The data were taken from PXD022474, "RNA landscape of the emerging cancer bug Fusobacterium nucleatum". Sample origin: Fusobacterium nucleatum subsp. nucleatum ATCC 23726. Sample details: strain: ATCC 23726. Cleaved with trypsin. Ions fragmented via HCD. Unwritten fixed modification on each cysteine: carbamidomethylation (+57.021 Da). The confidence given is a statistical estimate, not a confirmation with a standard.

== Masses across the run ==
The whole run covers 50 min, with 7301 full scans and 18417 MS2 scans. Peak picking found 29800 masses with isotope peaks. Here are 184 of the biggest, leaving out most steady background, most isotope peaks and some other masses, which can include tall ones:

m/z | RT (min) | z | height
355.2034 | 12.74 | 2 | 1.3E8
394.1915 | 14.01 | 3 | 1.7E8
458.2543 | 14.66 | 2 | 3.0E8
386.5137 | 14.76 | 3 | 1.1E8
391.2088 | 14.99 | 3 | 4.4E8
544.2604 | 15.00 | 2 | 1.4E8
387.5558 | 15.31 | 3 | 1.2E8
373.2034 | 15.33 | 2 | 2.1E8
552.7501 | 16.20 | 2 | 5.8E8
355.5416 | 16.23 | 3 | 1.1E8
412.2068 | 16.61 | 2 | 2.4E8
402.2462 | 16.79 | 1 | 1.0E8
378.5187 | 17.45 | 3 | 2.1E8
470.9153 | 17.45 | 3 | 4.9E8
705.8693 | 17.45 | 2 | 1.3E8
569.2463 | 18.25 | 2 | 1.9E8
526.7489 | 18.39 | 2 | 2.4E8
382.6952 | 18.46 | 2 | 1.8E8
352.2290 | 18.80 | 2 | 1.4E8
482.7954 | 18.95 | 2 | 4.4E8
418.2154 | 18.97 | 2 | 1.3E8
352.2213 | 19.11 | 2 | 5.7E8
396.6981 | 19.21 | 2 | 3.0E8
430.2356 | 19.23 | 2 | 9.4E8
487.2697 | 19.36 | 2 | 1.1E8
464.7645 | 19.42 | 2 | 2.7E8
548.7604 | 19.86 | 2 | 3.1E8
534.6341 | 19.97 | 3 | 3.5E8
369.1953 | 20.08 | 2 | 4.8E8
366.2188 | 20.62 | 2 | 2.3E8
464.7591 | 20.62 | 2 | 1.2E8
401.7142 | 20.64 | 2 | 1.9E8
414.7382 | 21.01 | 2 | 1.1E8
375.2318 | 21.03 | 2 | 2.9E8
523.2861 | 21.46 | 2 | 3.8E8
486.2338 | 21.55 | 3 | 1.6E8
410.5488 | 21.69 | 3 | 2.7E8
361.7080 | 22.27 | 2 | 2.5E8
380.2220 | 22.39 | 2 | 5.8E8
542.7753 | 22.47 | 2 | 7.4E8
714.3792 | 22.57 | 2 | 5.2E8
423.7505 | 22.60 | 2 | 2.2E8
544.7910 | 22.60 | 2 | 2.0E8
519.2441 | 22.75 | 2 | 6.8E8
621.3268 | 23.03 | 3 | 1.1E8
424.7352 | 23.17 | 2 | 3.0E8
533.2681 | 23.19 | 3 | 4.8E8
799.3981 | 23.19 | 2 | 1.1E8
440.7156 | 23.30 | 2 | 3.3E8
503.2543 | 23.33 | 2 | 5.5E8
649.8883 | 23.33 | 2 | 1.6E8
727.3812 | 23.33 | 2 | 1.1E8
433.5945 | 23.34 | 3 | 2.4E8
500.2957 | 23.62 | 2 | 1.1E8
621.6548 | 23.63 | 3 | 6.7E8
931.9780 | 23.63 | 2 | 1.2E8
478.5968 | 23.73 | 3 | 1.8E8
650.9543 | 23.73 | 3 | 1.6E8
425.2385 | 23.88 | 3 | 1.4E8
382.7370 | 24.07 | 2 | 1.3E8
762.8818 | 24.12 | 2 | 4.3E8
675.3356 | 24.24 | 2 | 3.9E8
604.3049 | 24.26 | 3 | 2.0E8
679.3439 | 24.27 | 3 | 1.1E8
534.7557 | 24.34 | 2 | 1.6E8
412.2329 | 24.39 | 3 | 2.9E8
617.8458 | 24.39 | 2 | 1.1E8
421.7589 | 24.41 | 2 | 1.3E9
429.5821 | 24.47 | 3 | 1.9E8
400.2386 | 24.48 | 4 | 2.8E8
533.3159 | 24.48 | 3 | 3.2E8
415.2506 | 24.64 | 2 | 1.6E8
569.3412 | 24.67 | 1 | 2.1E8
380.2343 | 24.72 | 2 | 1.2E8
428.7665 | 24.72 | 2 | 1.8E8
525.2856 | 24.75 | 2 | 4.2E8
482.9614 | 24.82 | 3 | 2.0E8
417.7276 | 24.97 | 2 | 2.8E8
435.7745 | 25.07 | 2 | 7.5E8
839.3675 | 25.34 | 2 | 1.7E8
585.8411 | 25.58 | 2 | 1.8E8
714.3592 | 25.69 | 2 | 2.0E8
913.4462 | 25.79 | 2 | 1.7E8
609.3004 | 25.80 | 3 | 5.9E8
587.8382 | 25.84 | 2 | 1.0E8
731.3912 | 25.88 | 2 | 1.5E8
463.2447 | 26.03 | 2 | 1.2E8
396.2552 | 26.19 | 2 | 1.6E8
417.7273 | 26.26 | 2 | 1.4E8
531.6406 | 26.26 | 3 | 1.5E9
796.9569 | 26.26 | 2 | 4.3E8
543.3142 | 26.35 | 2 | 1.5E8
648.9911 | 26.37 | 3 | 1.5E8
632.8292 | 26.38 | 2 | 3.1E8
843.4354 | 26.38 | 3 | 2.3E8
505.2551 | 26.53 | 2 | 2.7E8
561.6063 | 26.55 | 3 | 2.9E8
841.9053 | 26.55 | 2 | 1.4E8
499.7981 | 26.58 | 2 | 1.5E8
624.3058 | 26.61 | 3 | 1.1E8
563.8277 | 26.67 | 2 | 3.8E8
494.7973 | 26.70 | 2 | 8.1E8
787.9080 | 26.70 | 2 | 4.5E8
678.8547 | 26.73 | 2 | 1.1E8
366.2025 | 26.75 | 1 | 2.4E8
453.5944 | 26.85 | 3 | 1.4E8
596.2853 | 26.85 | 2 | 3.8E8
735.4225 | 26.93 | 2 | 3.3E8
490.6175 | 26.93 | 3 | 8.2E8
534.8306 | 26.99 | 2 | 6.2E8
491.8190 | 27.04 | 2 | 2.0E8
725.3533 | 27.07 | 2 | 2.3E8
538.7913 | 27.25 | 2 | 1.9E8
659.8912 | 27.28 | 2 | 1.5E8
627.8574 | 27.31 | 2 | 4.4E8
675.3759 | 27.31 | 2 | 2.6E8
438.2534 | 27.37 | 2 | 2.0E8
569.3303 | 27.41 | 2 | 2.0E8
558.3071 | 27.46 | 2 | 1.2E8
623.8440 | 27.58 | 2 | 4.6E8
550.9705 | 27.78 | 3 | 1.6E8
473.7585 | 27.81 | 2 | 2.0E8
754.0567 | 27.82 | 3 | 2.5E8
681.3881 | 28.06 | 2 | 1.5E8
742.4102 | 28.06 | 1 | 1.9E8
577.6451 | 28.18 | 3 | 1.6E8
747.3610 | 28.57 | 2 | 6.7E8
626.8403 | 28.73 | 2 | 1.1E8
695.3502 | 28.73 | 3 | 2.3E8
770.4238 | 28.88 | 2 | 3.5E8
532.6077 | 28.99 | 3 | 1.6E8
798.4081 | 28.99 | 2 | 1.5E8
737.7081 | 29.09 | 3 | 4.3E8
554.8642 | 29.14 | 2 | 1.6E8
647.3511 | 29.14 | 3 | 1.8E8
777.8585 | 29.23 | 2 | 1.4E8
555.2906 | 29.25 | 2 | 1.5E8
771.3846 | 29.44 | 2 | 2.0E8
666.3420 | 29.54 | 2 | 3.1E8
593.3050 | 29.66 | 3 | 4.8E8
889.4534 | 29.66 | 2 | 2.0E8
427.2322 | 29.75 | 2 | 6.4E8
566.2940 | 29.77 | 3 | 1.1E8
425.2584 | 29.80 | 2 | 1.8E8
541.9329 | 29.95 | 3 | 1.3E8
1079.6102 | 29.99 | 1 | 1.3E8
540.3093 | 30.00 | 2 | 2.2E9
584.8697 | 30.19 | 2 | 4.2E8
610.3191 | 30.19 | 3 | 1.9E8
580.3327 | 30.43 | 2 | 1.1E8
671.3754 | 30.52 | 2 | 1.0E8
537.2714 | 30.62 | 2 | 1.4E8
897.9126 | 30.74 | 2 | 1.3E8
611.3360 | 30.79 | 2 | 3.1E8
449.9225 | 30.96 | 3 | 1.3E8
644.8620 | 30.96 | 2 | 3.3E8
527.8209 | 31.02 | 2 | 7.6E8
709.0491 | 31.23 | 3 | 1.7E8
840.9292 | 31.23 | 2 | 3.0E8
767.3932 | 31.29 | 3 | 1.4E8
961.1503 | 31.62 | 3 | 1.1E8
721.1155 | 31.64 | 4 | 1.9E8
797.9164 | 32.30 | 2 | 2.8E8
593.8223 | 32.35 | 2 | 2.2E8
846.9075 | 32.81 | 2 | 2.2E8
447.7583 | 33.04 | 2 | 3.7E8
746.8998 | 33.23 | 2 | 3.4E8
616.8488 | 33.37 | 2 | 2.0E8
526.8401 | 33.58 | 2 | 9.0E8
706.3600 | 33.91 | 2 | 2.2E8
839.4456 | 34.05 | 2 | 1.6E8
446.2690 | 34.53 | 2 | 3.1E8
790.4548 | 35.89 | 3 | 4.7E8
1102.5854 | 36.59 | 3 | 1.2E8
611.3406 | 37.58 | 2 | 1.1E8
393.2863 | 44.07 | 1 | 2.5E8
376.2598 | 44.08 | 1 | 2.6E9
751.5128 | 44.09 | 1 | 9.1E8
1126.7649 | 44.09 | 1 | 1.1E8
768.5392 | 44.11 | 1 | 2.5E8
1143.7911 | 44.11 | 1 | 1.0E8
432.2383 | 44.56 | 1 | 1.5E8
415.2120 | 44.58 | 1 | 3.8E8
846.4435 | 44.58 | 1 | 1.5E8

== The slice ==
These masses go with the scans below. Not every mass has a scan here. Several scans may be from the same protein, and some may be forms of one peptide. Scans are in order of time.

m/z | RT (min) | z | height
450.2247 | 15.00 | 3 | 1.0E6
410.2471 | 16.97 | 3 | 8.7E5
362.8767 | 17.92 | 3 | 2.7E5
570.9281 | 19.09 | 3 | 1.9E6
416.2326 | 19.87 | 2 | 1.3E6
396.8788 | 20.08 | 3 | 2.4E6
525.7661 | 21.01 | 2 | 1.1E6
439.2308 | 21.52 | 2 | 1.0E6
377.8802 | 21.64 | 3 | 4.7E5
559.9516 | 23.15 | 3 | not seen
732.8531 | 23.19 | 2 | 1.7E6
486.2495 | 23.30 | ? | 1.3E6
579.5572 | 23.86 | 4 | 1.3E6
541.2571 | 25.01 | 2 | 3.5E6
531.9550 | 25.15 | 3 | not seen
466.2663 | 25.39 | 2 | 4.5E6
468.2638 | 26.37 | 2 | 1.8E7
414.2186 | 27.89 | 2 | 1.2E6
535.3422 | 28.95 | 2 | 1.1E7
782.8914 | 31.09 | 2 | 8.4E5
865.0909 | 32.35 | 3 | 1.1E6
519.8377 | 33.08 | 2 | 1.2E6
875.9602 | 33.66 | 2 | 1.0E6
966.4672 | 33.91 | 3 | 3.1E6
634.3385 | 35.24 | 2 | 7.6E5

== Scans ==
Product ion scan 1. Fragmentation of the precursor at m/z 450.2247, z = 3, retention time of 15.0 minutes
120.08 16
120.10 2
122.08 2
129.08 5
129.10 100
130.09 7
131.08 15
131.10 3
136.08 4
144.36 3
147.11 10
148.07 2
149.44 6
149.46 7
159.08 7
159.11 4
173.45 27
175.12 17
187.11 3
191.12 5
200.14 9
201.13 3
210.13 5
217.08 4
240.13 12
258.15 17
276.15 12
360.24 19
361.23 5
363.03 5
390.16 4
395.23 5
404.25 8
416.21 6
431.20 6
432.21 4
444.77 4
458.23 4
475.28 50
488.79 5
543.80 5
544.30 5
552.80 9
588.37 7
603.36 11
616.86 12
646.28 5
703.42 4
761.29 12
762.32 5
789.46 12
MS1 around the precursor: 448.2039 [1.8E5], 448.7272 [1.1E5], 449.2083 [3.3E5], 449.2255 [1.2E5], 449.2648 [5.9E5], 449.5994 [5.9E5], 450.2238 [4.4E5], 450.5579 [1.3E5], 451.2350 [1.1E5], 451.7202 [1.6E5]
Plausible peptides:
* SAKEDDDLAKEK (confidence 99%)
Annotated peaks: y1 = 147.11; y2 = 276.15; y3 = 404.25; y5 = 588.37; b2 = 159.08; b4 = 416.21; b6 = 646.28; b7 = 761.29; y1-H2O = 129.10; y1-NH3 = 130.09; y2-H2O = 258.15; y8-H2O(2+) = 458.23; a2 = 131.08

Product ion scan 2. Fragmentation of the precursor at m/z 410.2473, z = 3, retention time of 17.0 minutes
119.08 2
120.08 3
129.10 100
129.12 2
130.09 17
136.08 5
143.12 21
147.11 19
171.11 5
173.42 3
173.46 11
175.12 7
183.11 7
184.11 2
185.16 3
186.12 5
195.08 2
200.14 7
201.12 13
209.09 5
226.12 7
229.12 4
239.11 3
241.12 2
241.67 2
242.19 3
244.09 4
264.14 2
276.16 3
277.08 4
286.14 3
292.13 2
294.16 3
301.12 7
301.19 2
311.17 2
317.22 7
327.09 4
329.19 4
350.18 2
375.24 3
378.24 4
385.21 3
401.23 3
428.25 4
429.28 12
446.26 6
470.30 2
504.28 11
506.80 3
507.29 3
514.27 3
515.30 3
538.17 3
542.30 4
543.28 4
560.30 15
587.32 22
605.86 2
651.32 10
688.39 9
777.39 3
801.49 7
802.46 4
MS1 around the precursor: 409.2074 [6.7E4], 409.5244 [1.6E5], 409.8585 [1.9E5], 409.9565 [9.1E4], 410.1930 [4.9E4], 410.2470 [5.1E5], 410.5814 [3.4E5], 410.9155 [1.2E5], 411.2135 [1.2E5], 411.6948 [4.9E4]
Plausible peptides:
* AKEVLKNEGIK (confidence 99%)
Annotated peaks: y1 = 147.11; y3 = 317.22; y4 = 446.26; y5 = 560.30; y6 = 688.39; y7 = 801.49; y9(2+) = 515.30; b2 = 200.14; b3 = 329.19; b4 = 428.25; y1-H2O = 129.10; y1-NH3 = 130.09; y2-H2O = 242.19; y5-H2O = 542.30; y5-NH3 = 543.28; b2-NH3 = 183.11; b3-H2O = 311.17; a3 = 301.19; internal-NEG = 301.12; internal-KEVL = 470.30

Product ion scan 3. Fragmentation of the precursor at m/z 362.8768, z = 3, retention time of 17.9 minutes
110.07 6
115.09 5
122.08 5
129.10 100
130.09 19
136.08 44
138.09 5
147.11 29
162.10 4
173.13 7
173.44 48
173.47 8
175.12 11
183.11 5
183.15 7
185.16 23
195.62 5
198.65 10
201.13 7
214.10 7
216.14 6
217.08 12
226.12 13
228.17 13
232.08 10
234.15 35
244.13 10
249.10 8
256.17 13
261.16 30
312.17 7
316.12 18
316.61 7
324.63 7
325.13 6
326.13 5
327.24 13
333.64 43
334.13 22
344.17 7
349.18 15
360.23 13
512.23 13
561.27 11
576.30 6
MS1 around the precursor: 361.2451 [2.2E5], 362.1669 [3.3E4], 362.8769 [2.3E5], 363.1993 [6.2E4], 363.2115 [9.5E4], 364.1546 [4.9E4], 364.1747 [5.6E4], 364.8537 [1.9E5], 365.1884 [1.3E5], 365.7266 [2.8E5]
Plausible peptides:
* VKVPSSEVNK (confidence 99%)
Annotated peaks: y1 = 147.11; y2 = 261.16; y3 = 360.23; y5 = 576.30; b2 = 228.17; b3 = 327.24; b5(2+) = 256.17; y1-H2O = 129.10; y1-NH3 = 130.09; y2-NH3 = 244.13

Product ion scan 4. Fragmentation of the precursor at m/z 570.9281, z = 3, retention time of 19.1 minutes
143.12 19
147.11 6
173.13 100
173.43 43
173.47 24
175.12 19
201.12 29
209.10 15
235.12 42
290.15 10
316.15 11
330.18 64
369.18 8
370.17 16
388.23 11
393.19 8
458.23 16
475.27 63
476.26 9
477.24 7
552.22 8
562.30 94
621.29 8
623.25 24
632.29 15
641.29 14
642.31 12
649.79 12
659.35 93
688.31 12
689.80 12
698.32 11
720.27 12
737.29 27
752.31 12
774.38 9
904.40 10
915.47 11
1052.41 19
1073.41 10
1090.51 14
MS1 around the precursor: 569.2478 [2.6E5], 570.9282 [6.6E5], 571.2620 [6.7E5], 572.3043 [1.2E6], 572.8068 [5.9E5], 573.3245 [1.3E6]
Plausible peptides:
* SLDPHASNDN[+0.9840]PSSNVR (confidence 85%)
* SLDPHASN[+0.9840]DNPSSNVR (confidence 15%)
The site of the modification is ambiguous.
Annotated peaks for the leading candidate: y1 = 175.12; y3 = 388.23; y4 = 475.27; y5 = 562.30; y6 = 659.35; y6(2+) = 330.18; y7 = 774.38; y12(2+) = 649.79; y13(2+) = 698.32; b2 = 201.12; b3 = 316.15; b6 = 621.29; y4-NH3 = 458.23; y13-NH3(2+) = 689.80; a2 = 173.13; internal-HA = 209.10; internal-PH = 235.12

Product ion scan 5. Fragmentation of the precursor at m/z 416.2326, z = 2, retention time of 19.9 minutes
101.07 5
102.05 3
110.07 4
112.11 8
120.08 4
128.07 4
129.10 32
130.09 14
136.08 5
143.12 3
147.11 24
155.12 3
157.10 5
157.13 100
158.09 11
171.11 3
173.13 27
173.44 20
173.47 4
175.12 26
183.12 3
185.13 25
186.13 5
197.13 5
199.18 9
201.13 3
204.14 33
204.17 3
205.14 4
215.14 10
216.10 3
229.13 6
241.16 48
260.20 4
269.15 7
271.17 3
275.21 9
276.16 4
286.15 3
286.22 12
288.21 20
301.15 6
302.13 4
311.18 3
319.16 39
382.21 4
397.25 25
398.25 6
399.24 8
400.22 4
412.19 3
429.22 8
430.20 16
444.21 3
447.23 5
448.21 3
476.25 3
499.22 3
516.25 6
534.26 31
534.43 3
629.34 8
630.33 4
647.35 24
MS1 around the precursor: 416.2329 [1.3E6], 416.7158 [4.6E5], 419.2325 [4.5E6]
Plausible peptides:
* AILSQN[+0.9840]GK (confidence 99%)
Annotated peaks: y1 = 147.11; y2 = 204.14; y3 = 319.16; y4 = 447.23; y5 = 534.26; y6 = 647.35; b2 = 185.13; y1-H2O = 129.10; y1-NH3 = 130.09; y3-H2O = 301.15; y3-NH3 = 302.13; y4-H2O = 429.22; y4-NH3 = 430.20; y5-H2O = 516.25; y6-H2O = 629.34; a2 = 157.13; internal-LS-CO = 173.13; internal-LS-H2O = 183.12; internal-LS = 201.13; internal-SQ = 216.10; internal-LSQN[+0.9840] = 444.21; immonium Q = 101.07

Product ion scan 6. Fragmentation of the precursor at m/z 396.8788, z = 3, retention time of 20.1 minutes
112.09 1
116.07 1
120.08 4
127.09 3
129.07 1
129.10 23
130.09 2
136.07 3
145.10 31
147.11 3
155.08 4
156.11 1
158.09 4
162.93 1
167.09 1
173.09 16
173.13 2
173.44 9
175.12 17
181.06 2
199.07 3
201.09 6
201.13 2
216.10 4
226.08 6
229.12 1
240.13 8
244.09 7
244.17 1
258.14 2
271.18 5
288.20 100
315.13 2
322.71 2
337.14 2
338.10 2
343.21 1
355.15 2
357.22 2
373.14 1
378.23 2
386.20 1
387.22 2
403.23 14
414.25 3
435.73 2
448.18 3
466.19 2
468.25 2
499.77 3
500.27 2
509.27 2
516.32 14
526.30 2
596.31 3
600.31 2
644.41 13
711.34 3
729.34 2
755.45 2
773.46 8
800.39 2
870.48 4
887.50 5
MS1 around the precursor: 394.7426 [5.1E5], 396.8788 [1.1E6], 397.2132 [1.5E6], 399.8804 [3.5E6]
Plausible peptides:
* TAENEKIDIR (confidence 99%)
Annotated peaks: y1 = 175.12; y2 = 288.20; y3 = 403.23; y4 = 516.32; y5 = 644.41; y5(2+) = 322.71; y6 = 773.46; y6(2+) = 387.22; y7 = 887.50; b2 = 173.09; y1-NH3 = 158.09; y2-NH3 = 271.18; y3-NH3 = 386.20; y6-H2O = 755.45; y6-H2O(2+) = 378.23; y7-NH3 = 870.48; y7-NH3(2+) = 435.73; y8-H2O(2+) = 499.77; y8-NH3(2+) = 500.27; b2-H2O = 155.08; a2 = 145.10; internal-AE = 201.09; internal-ID-CO = 201.13; internal-EN-CO = 216.10; internal-EN-H2O = 226.08; internal-ID = 229.12; internal-EK-H2O = 240.13; internal-EN = 244.09; internal-EK = 258.14; internal-KID = 357.22; internal-ENE = 373.14; immonium R-NH3 = 112.09

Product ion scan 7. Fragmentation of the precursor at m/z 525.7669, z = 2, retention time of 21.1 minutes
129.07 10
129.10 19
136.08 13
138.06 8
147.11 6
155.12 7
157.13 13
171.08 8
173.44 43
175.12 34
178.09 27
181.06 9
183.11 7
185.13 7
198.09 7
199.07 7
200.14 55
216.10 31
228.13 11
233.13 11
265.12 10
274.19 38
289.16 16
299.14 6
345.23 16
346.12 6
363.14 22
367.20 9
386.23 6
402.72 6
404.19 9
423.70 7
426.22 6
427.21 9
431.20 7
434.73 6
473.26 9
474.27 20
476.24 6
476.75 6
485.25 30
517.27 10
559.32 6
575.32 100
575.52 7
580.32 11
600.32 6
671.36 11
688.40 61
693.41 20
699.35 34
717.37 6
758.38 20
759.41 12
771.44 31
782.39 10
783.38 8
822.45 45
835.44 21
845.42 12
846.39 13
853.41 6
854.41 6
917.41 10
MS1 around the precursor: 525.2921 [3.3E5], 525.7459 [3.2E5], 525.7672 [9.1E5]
Plausible peptides:
* TNM[+15.9949]ITEAVR (confidence 99%)
Annotated peaks: y1 = 175.12; y2 = 274.19; y3 = 345.23; y4 = 474.27; y5 = 575.32; y6 = 688.40; y7 = 835.44; b2 = 216.10; b3 = 363.14; y7-CH4SO = 771.44; b2-H2O = 198.09; b2-NH3 = 199.07; b3-CH4SO = 299.14

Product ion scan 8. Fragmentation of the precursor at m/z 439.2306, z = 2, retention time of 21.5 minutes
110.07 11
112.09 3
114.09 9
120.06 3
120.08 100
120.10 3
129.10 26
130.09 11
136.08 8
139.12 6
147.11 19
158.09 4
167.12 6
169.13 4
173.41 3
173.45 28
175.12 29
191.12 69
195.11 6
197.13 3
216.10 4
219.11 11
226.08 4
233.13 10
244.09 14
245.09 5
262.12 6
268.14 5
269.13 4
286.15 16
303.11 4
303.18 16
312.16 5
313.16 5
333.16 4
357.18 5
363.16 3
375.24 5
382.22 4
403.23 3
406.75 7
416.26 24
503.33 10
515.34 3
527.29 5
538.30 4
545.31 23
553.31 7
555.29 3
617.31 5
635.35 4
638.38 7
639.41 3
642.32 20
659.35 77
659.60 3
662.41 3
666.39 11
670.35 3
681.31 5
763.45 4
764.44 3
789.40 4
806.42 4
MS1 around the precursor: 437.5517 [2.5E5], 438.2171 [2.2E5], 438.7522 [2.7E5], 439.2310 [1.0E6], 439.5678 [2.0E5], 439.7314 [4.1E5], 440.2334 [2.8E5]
Plausible peptides:
* AFNEIQR (confidence 99%)
Annotated peaks: y1 = 175.12; y2 = 303.18; y3 = 416.26; y4 = 545.31; y5 = 659.35; y6 = 806.42; b2 = 219.11; b3 = 333.16; y1-NH3 = 158.09; y2-NH3 = 286.15; y5-NH3 = 642.32; a2 = 191.12; internal-NE-CO = 216.10; internal-NE-H2O = 226.08; internal-NE = 244.09; internal-FN = 262.12; internal-NEI = 357.18; immonium R-NH3 = 112.09; immonium F = 120.08

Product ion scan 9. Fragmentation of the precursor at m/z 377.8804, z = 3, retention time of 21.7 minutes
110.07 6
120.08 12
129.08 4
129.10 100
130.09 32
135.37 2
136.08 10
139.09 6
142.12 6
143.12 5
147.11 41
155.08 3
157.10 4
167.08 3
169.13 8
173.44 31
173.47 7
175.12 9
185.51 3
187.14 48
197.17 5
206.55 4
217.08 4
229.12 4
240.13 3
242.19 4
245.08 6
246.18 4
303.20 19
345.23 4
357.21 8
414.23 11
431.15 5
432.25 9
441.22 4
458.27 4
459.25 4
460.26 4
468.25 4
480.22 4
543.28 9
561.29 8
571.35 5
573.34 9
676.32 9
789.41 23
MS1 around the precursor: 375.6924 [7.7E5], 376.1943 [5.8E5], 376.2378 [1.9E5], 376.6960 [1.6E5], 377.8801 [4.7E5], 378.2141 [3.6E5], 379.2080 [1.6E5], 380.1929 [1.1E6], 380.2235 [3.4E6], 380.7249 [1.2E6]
Plausible peptides:
* TIKLDEEGVK (confidence 99%)
Annotated peaks: y1 = 147.11; y2 = 246.18; y3 = 303.20; y4 = 432.25; y5 = 561.29; y6 = 676.32; y7 = 789.41; y8(2+) = 459.25; b5 = 571.35; y1-H2O = 129.10; y1-NH3 = 130.09; y4-H2O = 414.23; y5-H2O = 543.28; a2 = 187.14; internal-GV = 157.10; internal-DE-CO = 217.08; internal-LD = 229.12; internal-IK = 242.19; internal-DE = 245.08; internal-KLD = 357.21

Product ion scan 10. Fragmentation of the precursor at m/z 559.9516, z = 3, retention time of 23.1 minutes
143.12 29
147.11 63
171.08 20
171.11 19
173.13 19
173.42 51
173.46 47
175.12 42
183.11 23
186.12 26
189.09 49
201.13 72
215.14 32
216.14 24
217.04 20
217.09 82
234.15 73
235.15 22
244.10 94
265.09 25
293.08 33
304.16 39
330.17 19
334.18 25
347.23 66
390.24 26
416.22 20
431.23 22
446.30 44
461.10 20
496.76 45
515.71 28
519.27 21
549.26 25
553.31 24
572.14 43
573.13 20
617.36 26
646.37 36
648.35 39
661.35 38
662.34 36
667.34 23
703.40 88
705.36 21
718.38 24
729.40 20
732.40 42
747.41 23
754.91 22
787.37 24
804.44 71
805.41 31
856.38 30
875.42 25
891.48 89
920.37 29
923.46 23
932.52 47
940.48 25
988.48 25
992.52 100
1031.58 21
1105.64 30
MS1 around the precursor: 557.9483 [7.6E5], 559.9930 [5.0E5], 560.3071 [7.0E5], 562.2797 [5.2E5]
Plausible peptides:
* GADLSELTSTGGQSAKR (confidence 50%)
* GADLSEITSTGGQSAKR (confidence 50%)
The sequence fits with Ile and with Leu.
Annotated peaks for the leading candidate: y1 = 175.12; y6 = 646.37; y7 = 703.40; y8 = 804.44; y9 = 891.48; y10 = 992.52; y10(2+) = 496.76; y11(2+) = 553.31; y13(2+) = 661.35; b3 = 244.10; internal-LSE = 330.17

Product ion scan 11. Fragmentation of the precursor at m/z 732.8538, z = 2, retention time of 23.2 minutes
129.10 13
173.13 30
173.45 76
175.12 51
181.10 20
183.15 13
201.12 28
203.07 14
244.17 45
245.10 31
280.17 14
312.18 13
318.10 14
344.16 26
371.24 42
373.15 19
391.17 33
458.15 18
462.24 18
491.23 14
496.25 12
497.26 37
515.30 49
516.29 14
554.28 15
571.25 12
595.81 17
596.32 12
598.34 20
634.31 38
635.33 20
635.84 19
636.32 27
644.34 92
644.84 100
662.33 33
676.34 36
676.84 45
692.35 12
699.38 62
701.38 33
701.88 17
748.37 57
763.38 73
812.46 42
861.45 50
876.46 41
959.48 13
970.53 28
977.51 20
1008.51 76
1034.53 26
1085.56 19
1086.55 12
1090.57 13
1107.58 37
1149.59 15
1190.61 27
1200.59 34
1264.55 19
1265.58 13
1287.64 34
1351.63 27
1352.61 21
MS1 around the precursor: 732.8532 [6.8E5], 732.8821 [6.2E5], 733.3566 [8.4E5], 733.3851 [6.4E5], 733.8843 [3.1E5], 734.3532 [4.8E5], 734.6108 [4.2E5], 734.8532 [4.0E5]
Plausible peptides:
* ISDDGTLTM[+15.9949]GSPVR (confidence 99%)
Annotated peaks: y1 = 175.12; y3 = 371.24; y5 = 515.30; y6 = 662.33; y7 = 763.38; y8 = 876.46; y9 = 977.51; y10 = 1034.53; y13 = 1351.63; b2 = 201.12; y6-CH4SO = 598.34; y7-CH4SO = 699.38; y8-CH4SO = 812.46; y10-CH4SO = 970.53; y11-CH4SO = 1085.56; y12-CH4SO = 1200.59; b6-H2O = 571.25; a2 = 173.13; internal-SDD = 318.10

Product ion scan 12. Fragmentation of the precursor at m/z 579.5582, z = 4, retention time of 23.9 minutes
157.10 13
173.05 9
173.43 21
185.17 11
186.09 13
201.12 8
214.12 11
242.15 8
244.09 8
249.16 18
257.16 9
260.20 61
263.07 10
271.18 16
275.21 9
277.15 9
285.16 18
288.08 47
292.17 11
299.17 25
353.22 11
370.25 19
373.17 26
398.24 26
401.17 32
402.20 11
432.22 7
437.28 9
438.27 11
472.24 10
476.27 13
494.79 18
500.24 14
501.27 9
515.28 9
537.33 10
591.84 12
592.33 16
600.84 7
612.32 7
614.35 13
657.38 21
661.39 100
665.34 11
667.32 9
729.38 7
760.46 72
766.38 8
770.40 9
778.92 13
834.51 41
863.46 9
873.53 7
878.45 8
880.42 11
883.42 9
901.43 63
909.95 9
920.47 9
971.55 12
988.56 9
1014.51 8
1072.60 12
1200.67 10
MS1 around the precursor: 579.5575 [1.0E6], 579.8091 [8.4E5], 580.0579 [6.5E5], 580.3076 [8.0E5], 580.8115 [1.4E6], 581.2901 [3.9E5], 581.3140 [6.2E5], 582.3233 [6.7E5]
Plausible peptides:
* VGGALVDM[+15.9949]NEIQTHPTVVYKK (confidence 99%)
Annotated peaks: y2 = 275.21; y3 = 438.27; y4 = 537.33; y7 = 834.51; y8 = 971.55; y9 = 1072.60; y10 = 1200.67; y10(2+) = 600.84; y11(2+) = 657.38; y13(2+) = 778.92; y15(2+) = 909.95; b2 = 157.10; b3 = 214.12; b4 = 285.16; b5 = 398.24; b7 = 612.32; y10-H2O(2+) = 591.84; y10-NH3(2+) = 592.33; y13-NH3(2+) = 770.40; y15-NH3(2+) = 901.43; a4 = 257.16; a5 = 370.25; internal-GGA = 186.09; internal-GAL = 242.15; internal-GGAL = 299.17; internal-EIQT = 472.24

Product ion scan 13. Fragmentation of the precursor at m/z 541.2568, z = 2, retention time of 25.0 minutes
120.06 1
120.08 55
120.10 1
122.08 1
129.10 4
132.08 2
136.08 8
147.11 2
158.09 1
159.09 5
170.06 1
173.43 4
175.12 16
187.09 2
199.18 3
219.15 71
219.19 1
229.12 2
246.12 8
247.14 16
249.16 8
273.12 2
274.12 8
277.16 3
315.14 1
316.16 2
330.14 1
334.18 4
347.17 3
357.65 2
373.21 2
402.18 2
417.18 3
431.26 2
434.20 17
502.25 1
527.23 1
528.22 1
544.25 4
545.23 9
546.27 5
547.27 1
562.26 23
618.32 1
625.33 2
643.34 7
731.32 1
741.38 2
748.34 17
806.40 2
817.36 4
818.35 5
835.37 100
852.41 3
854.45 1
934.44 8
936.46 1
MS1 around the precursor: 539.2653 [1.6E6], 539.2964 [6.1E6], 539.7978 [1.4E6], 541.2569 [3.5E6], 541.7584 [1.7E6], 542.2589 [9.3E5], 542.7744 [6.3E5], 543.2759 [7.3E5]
Plausible peptides:
* FVSWQSGDR (confidence 99%)
Annotated peaks: y1 = 175.12; y3 = 347.17; y4 = 434.20; y5 = 562.26; y6 = 748.34; y7 = 835.37; y8 = 934.44; b2 = 247.14; b3 = 334.18; y1-NH3 = 158.09; y2-NH3 = 273.12; y3-NH3 = 330.14; y4-NH3 = 417.18; y5-H2O = 544.25; y5-NH3 = 545.23; y6-NH3 = 731.32; y7-H2O = 817.36; b3-H2O = 316.16; b4-H2O = 502.25; a2 = 219.15; internal-SW-CO = 246.12; internal-SW = 274.12; internal-WQ = 315.14; internal-SWQ = 402.18; immonium F = 120.08; immonium W = 159.09

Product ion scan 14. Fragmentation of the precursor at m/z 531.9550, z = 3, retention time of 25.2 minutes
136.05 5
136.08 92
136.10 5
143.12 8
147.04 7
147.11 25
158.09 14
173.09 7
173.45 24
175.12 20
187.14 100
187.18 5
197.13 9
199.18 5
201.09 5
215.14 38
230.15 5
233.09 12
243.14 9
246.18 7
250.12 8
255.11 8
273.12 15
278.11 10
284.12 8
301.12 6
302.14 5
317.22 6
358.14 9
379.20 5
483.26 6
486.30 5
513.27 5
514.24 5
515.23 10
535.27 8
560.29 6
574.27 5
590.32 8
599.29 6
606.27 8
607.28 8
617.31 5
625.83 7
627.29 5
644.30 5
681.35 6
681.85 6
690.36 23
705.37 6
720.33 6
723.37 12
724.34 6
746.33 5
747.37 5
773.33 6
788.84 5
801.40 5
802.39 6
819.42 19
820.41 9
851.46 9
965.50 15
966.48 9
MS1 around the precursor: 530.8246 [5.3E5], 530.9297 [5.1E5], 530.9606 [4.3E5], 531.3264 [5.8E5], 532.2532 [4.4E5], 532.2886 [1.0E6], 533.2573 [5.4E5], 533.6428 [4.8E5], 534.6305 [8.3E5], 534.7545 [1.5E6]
Plausible peptides:
* TLEATLNKYNEAVK (confidence 99%)
Annotated peaks: y1 = 147.11; y2 = 246.18; y3 = 317.22; y5 = 560.29; y6 = 723.37; y7 = 851.46; y8 = 965.50; y8(2+) = 483.26; y10(2+) = 590.32; y11(2+) = 625.83; y12(2+) = 690.36; b2 = 215.14; y6-H2O = 705.37; y12-H2O(2+) = 681.35; y12-NH3(2+) = 681.85; b2-H2O = 197.13; a2 = 187.14; internal-AT = 173.09; internal-EA = 201.09; internal-YN-CO = 250.12; internal-YN = 278.11; internal-EAT-H2O = 284.12; internal-EAT = 302.14; immonium Y = 136.08

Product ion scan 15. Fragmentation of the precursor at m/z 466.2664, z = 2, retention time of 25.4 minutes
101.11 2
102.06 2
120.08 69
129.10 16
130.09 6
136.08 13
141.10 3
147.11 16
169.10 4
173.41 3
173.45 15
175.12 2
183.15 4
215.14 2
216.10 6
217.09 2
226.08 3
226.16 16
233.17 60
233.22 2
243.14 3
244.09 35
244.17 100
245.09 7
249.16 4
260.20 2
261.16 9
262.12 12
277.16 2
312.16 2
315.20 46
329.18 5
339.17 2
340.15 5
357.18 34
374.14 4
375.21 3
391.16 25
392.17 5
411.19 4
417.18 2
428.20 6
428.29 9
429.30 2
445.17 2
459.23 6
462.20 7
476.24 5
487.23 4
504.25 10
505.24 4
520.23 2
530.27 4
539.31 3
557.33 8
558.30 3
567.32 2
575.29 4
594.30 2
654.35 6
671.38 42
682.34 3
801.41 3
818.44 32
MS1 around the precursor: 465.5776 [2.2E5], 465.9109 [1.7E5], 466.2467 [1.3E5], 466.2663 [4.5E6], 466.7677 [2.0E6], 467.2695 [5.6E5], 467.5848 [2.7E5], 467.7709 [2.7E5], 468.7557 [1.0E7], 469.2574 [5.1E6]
Plausible peptides:
* IFNEIAPK (confidence 99%)
Annotated peaks: y1 = 147.11; y2 = 244.17; y3 = 315.20; y4 = 428.29; y5 = 557.33; y6 = 671.38; y7 = 818.44; b2 = 261.16; b3 = 375.21; b4 = 504.25; y1-H2O = 129.10; y1-NH3 = 130.09; y2-H2O = 226.16; y5-H2O = 539.31; y6-NH3 = 654.35; y7-NH3 = 801.41; b4-NH3 = 487.23; a2 = 233.17; internal-AP-CO = 141.10; internal-AP = 169.10; internal-EI-CO = 215.14; internal-NE-CO = 216.10; internal-NE-H2O = 226.08; internal-EI = 243.14; internal-NE = 244.09; internal-FN = 262.12; internal-NEI-H2O = 339.17; internal-NEI = 357.18; internal-FNE = 391.16; immonium K = 101.11; immonium E = 102.06; immonium F = 120.08

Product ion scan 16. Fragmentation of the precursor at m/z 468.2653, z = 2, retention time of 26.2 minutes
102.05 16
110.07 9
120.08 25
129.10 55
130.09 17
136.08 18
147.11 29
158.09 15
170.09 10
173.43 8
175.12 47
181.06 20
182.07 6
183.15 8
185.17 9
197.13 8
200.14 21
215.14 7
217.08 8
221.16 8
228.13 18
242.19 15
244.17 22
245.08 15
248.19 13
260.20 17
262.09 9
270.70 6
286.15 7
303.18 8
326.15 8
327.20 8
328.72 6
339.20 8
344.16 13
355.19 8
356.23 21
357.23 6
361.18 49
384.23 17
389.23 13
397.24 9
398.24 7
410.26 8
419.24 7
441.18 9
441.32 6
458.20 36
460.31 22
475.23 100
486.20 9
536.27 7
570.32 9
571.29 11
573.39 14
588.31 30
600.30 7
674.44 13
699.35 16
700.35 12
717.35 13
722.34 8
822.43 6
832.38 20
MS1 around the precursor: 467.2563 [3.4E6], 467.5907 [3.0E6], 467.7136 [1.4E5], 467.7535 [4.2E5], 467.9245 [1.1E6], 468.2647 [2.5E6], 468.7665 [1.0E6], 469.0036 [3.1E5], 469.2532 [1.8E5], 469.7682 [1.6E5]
Plausible peptides:
* NM[+15.9949]TISLIK (confidence 99%)
Annotated peaks: y1 = 147.11; y2 = 260.20; y4 = 460.31; y5 = 573.39; y6 = 674.44; b2 = 262.09; y1-H2O = 129.10; y1-NH3 = 130.09; y6-H2O(2+) = 328.72; b4-H2O = 458.20
Probable co-eluting peptide: IKNIVDELNGER, 3+, precursor 467.26. Ions: y1 = 175.12; b2 = 242.19; b3 = 356.23; y3 = 361.18; y4 = 475.23; y5 = 588.31; y6 = 717.35; y7 = 832.38

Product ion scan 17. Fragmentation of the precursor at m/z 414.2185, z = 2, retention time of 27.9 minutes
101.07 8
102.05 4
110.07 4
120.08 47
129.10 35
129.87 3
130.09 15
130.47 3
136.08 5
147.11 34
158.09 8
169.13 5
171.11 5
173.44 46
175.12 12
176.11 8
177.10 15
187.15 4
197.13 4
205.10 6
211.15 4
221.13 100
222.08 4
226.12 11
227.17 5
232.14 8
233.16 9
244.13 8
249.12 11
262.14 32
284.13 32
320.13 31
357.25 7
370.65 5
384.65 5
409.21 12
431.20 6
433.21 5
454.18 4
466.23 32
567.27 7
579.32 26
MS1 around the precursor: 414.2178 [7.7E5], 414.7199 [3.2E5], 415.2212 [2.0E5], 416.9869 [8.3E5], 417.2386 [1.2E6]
Plausible peptides:
* TFIGFDK (confidence 98%)
Annotated peaks: y1 = 147.11; y2 = 262.14; y3 = 409.21; y4 = 466.23; y5 = 579.32; b2 = 249.12; y1-H2O = 129.10; y1-NH3 = 130.09; y2-H2O = 244.13; a2 = 221.13; internal-IG = 171.11; internal-GF-CO = 177.10; internal-GF = 205.10; internal-IGFD = 433.21; immonium F = 120.08

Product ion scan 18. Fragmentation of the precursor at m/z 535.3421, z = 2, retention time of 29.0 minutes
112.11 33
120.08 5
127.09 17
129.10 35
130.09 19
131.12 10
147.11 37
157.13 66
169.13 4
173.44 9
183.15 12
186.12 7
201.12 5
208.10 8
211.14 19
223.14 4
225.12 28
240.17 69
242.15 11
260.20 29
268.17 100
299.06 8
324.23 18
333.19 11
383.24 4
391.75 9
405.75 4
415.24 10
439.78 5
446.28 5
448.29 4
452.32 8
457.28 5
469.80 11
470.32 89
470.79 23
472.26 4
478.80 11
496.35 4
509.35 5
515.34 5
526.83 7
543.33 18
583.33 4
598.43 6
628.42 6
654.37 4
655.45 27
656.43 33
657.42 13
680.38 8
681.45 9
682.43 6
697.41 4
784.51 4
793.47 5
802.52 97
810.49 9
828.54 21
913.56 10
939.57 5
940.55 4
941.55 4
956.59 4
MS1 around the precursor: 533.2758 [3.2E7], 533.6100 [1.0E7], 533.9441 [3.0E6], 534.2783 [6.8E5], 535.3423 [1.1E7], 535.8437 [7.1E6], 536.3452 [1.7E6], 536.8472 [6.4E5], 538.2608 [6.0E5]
Plausible peptides: none found

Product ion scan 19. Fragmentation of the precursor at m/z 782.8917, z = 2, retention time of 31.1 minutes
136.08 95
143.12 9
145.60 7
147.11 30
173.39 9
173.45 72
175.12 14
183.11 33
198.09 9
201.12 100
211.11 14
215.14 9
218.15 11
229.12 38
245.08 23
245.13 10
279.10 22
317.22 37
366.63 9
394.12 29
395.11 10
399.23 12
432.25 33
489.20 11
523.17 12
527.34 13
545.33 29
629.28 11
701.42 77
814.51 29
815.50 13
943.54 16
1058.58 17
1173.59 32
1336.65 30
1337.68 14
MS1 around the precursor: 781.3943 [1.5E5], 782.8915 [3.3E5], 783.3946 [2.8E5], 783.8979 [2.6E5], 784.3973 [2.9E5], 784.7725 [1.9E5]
Plausible peptides:
* EVYDDEIGVIDGIK (confidence 99%)
Annotated peaks: y1 = 147.11; y3 = 317.22; y4 = 432.25; y5 = 545.33; y7 = 701.42; y8 = 814.51; y10 = 1058.58; b2 = 229.12; b2-H2O = 211.11; b4-H2O = 489.20; a2 = 201.12; internal-DE = 245.08; internal-YD = 279.10; internal-YDD = 394.12; internal-EIGV = 399.23; internal-YDDE = 523.17; immonium Y = 136.08

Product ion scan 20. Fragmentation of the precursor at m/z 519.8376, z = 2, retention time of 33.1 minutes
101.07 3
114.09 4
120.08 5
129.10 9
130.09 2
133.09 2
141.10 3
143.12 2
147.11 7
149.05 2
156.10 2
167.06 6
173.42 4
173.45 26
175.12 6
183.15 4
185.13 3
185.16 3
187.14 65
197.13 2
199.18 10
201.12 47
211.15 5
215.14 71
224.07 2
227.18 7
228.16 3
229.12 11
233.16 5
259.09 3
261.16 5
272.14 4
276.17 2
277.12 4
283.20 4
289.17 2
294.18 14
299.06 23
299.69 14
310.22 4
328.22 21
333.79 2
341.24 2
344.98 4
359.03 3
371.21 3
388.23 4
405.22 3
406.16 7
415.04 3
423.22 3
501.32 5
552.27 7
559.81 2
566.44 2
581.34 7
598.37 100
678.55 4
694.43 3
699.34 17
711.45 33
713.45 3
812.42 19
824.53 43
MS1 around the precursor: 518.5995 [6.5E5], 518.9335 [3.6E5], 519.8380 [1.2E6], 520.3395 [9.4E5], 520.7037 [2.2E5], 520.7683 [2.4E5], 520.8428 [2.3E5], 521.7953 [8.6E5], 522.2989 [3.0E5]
Plausible peptides:
* TLILPLVNR (confidence 99%)
Annotated peaks: y1 = 175.12; y2 = 289.17; y3 = 388.23; y5 = 598.37; y5(2+) = 299.69; y6 = 711.45; y7 = 824.53; b2 = 215.14; b3 = 328.22; y2-NH3 = 272.14; y5-NH3 = 581.34; y6-NH3 = 694.43; b2-H2O = 197.13; b3-H2O = 310.22; a2 = 187.14; internal-LP-CO = 183.15; internal-LI-CO = 199.18; internal-LP = 211.15; internal-LI = 227.18

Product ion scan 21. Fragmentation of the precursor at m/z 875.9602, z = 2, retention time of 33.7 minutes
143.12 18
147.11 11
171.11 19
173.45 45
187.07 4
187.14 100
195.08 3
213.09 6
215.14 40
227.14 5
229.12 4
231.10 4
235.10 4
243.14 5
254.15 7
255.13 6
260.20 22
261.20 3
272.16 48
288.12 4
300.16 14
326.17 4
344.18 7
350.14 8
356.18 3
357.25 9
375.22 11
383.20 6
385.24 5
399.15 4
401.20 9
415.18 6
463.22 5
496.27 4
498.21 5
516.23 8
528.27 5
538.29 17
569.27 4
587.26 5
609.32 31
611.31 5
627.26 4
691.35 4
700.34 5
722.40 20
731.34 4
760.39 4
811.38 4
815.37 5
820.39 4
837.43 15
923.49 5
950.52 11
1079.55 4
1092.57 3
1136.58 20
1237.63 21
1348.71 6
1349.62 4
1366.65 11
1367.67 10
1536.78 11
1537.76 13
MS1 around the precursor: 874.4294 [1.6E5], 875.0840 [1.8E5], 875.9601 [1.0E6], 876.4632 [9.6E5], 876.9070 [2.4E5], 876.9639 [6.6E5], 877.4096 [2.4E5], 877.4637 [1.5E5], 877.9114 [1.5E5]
Plausible peptides:
* TIGLETGELDIAYDIK (confidence 99%)
Annotated peaks: y1 = 147.11; y2 = 260.20; y3 = 375.22; y4 = 538.29; y5 = 609.32; y6 = 722.40; y7 = 837.43; y8 = 950.52; y9 = 1079.55; y10 = 1136.58; y11 = 1237.63; y12 = 1366.65; y14 = 1536.78; b2 = 215.14; b3 = 272.16; b4 = 385.24; y12-NH3 = 1349.62; y14-NH3(2+) = 760.39; b3-H2O = 254.15; b5-H2O = 496.27; a2 = 187.14; a4 = 357.25; internal-IG-CO = 143.12; internal-IG = 171.11; internal-GE = 187.07; internal-ET-H2O = 213.09; internal-LD = 229.12; internal-ET = 231.10; internal-LE = 243.14; internal-ETG = 288.12; internal-GLE = 300.16; internal-LET-H2O = 326.17; internal-LET = 344.18; internal-AYD = 350.14; internal-GLET = 401.20; internal-GELD = 415.18; internal-DIAY = 463.22

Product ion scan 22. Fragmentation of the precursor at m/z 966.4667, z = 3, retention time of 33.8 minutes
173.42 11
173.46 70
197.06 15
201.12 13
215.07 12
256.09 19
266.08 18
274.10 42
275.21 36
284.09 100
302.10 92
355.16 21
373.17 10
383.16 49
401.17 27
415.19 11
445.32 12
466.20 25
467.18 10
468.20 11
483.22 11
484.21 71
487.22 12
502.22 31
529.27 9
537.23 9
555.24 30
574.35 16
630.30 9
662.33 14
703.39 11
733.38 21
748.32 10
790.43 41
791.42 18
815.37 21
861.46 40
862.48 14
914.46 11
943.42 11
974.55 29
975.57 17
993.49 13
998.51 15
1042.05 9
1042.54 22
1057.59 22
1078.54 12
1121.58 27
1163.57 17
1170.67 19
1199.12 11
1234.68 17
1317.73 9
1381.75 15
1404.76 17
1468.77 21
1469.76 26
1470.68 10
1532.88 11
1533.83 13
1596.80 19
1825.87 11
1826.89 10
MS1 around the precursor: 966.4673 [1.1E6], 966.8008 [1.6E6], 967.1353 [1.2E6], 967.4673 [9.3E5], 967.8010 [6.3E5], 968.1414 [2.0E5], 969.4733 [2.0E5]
Plausible peptides: unassigned

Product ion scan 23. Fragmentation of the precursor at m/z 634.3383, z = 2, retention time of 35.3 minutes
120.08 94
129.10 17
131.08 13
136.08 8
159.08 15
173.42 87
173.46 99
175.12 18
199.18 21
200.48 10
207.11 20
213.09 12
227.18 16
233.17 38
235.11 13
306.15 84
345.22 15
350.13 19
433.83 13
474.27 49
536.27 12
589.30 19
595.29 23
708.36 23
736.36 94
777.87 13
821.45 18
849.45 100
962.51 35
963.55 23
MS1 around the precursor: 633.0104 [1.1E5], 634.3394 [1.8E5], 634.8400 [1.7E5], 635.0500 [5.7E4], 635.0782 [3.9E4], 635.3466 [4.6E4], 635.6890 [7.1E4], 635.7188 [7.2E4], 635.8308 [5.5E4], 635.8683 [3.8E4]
Plausible peptides:
* SAFLIFDEGIR (confidence 99%)
Annotated peaks: y1 = 175.12; y3 = 345.22; y4 = 474.27; y5 = 589.30; y6 = 736.36; y7 = 849.45; b2 = 159.08; b3 = 306.15; a2 = 131.08; internal-LI-CO = 199.18; internal-LI = 227.18; immonium F = 120.08

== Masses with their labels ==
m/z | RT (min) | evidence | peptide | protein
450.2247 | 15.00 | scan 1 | SAKEDDDLAKEK | peptidylprolyl isomerase (D5RBS6)
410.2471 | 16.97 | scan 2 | AKEVLKNEGIK | FAD:protein FMN transferase (D5RF58)
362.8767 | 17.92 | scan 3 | VKVPSSEVNK | peptidylprolyl isomerase (D5RBS6)
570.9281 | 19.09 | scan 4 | SLDPHASNDN[+0.9840]PSSNVR (site uncertain) | oppA3
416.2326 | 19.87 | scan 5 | AILSQN[+0.9840]GK | Urocanate reductase (D5RE27)
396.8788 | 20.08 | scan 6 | TAENEKIDIR | Urocanate reductase (D5RE27)
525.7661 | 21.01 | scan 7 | TNM[+15.9949]ITEAVR | Urocanate reductase (D5RE27)
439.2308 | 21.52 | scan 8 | AFNEIQR | FAD:protein FMN transferase (D5RF58)
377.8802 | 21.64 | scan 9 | TIKLDEEGVK | FAD:protein FMN transferase (D5RF58)
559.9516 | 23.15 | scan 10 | GADLSELTSTGGQSAKR (I or L uncertain) | Urocanate reductase (D5RE27)
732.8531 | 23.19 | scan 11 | ISDDGTLTM[+15.9949]GSPVR | FAD:protein FMN transferase (D5RF58)
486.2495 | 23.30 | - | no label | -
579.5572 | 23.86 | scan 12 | VGGALVDM[+15.9949]NEIQTHPTVVYKK | Urocanate reductase (D5RE27)
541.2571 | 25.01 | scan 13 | FVSWQSGDR | oppA3
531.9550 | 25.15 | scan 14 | TLEATLNKYNEAVK | Urocanate reductase (D5RE27)
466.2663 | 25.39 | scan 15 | IFNEIAPK | rplQ
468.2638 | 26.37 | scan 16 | NM[+15.9949]TISLIK | rplQ
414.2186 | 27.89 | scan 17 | TFIGFDK | FAD:protein FMN transferase (D5RF58)
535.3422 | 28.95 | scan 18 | no label | -
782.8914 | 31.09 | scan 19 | EVYDDEIGVIDGIK | gcdA
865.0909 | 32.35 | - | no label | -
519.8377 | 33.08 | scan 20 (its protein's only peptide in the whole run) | TLILPLVNR | valS (rests on one peptide)
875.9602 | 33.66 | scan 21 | TIGLETGELDIAYDIK | oppA3
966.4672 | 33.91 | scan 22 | no label | -
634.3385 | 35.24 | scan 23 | SAFLIFDEGIR | Urocanate reductase (D5RE27)

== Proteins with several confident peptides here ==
- Scans 1 and 3: 2 peptides of peptidylprolyl isomerase (HMPREF0397_0661, D5RBS6). These scans cover residues 101-110 and 341-352 of its 563 residues.
- Scans 2, 8, 9, 11 and 17: 5 peptides of FAD:protein FMN transferase (HMPREF0397_1843, D5RF58). These scans cover residues 60-66, 90-99, 151-157, 160-173 and 189-199 of its 339 residues.
- Scans 4, 13 and 21: 3 peptides of ABC transporter, substrate-binding protein, family 5 (oppA3, D5RBV3). These scans cover residues 50-65, 196-204 and 235-250 of its 511 residues.
- Scans 5, 6, 7, 10, 12, 14 and 23: 7 peptides of Urocanate reductase (HMPREF0397_1462, D5RE27). These scans cover residues 234-250, 271-280, 358-387, 414-432 and 465-478 of its 577 residues.
- Scans 15 and 16: 2 peptides of Large ribosomal subunit protein bL17 (rplQ, Q8RE45). These scans cover residues 23-30 and 79-86 of its 116 residues.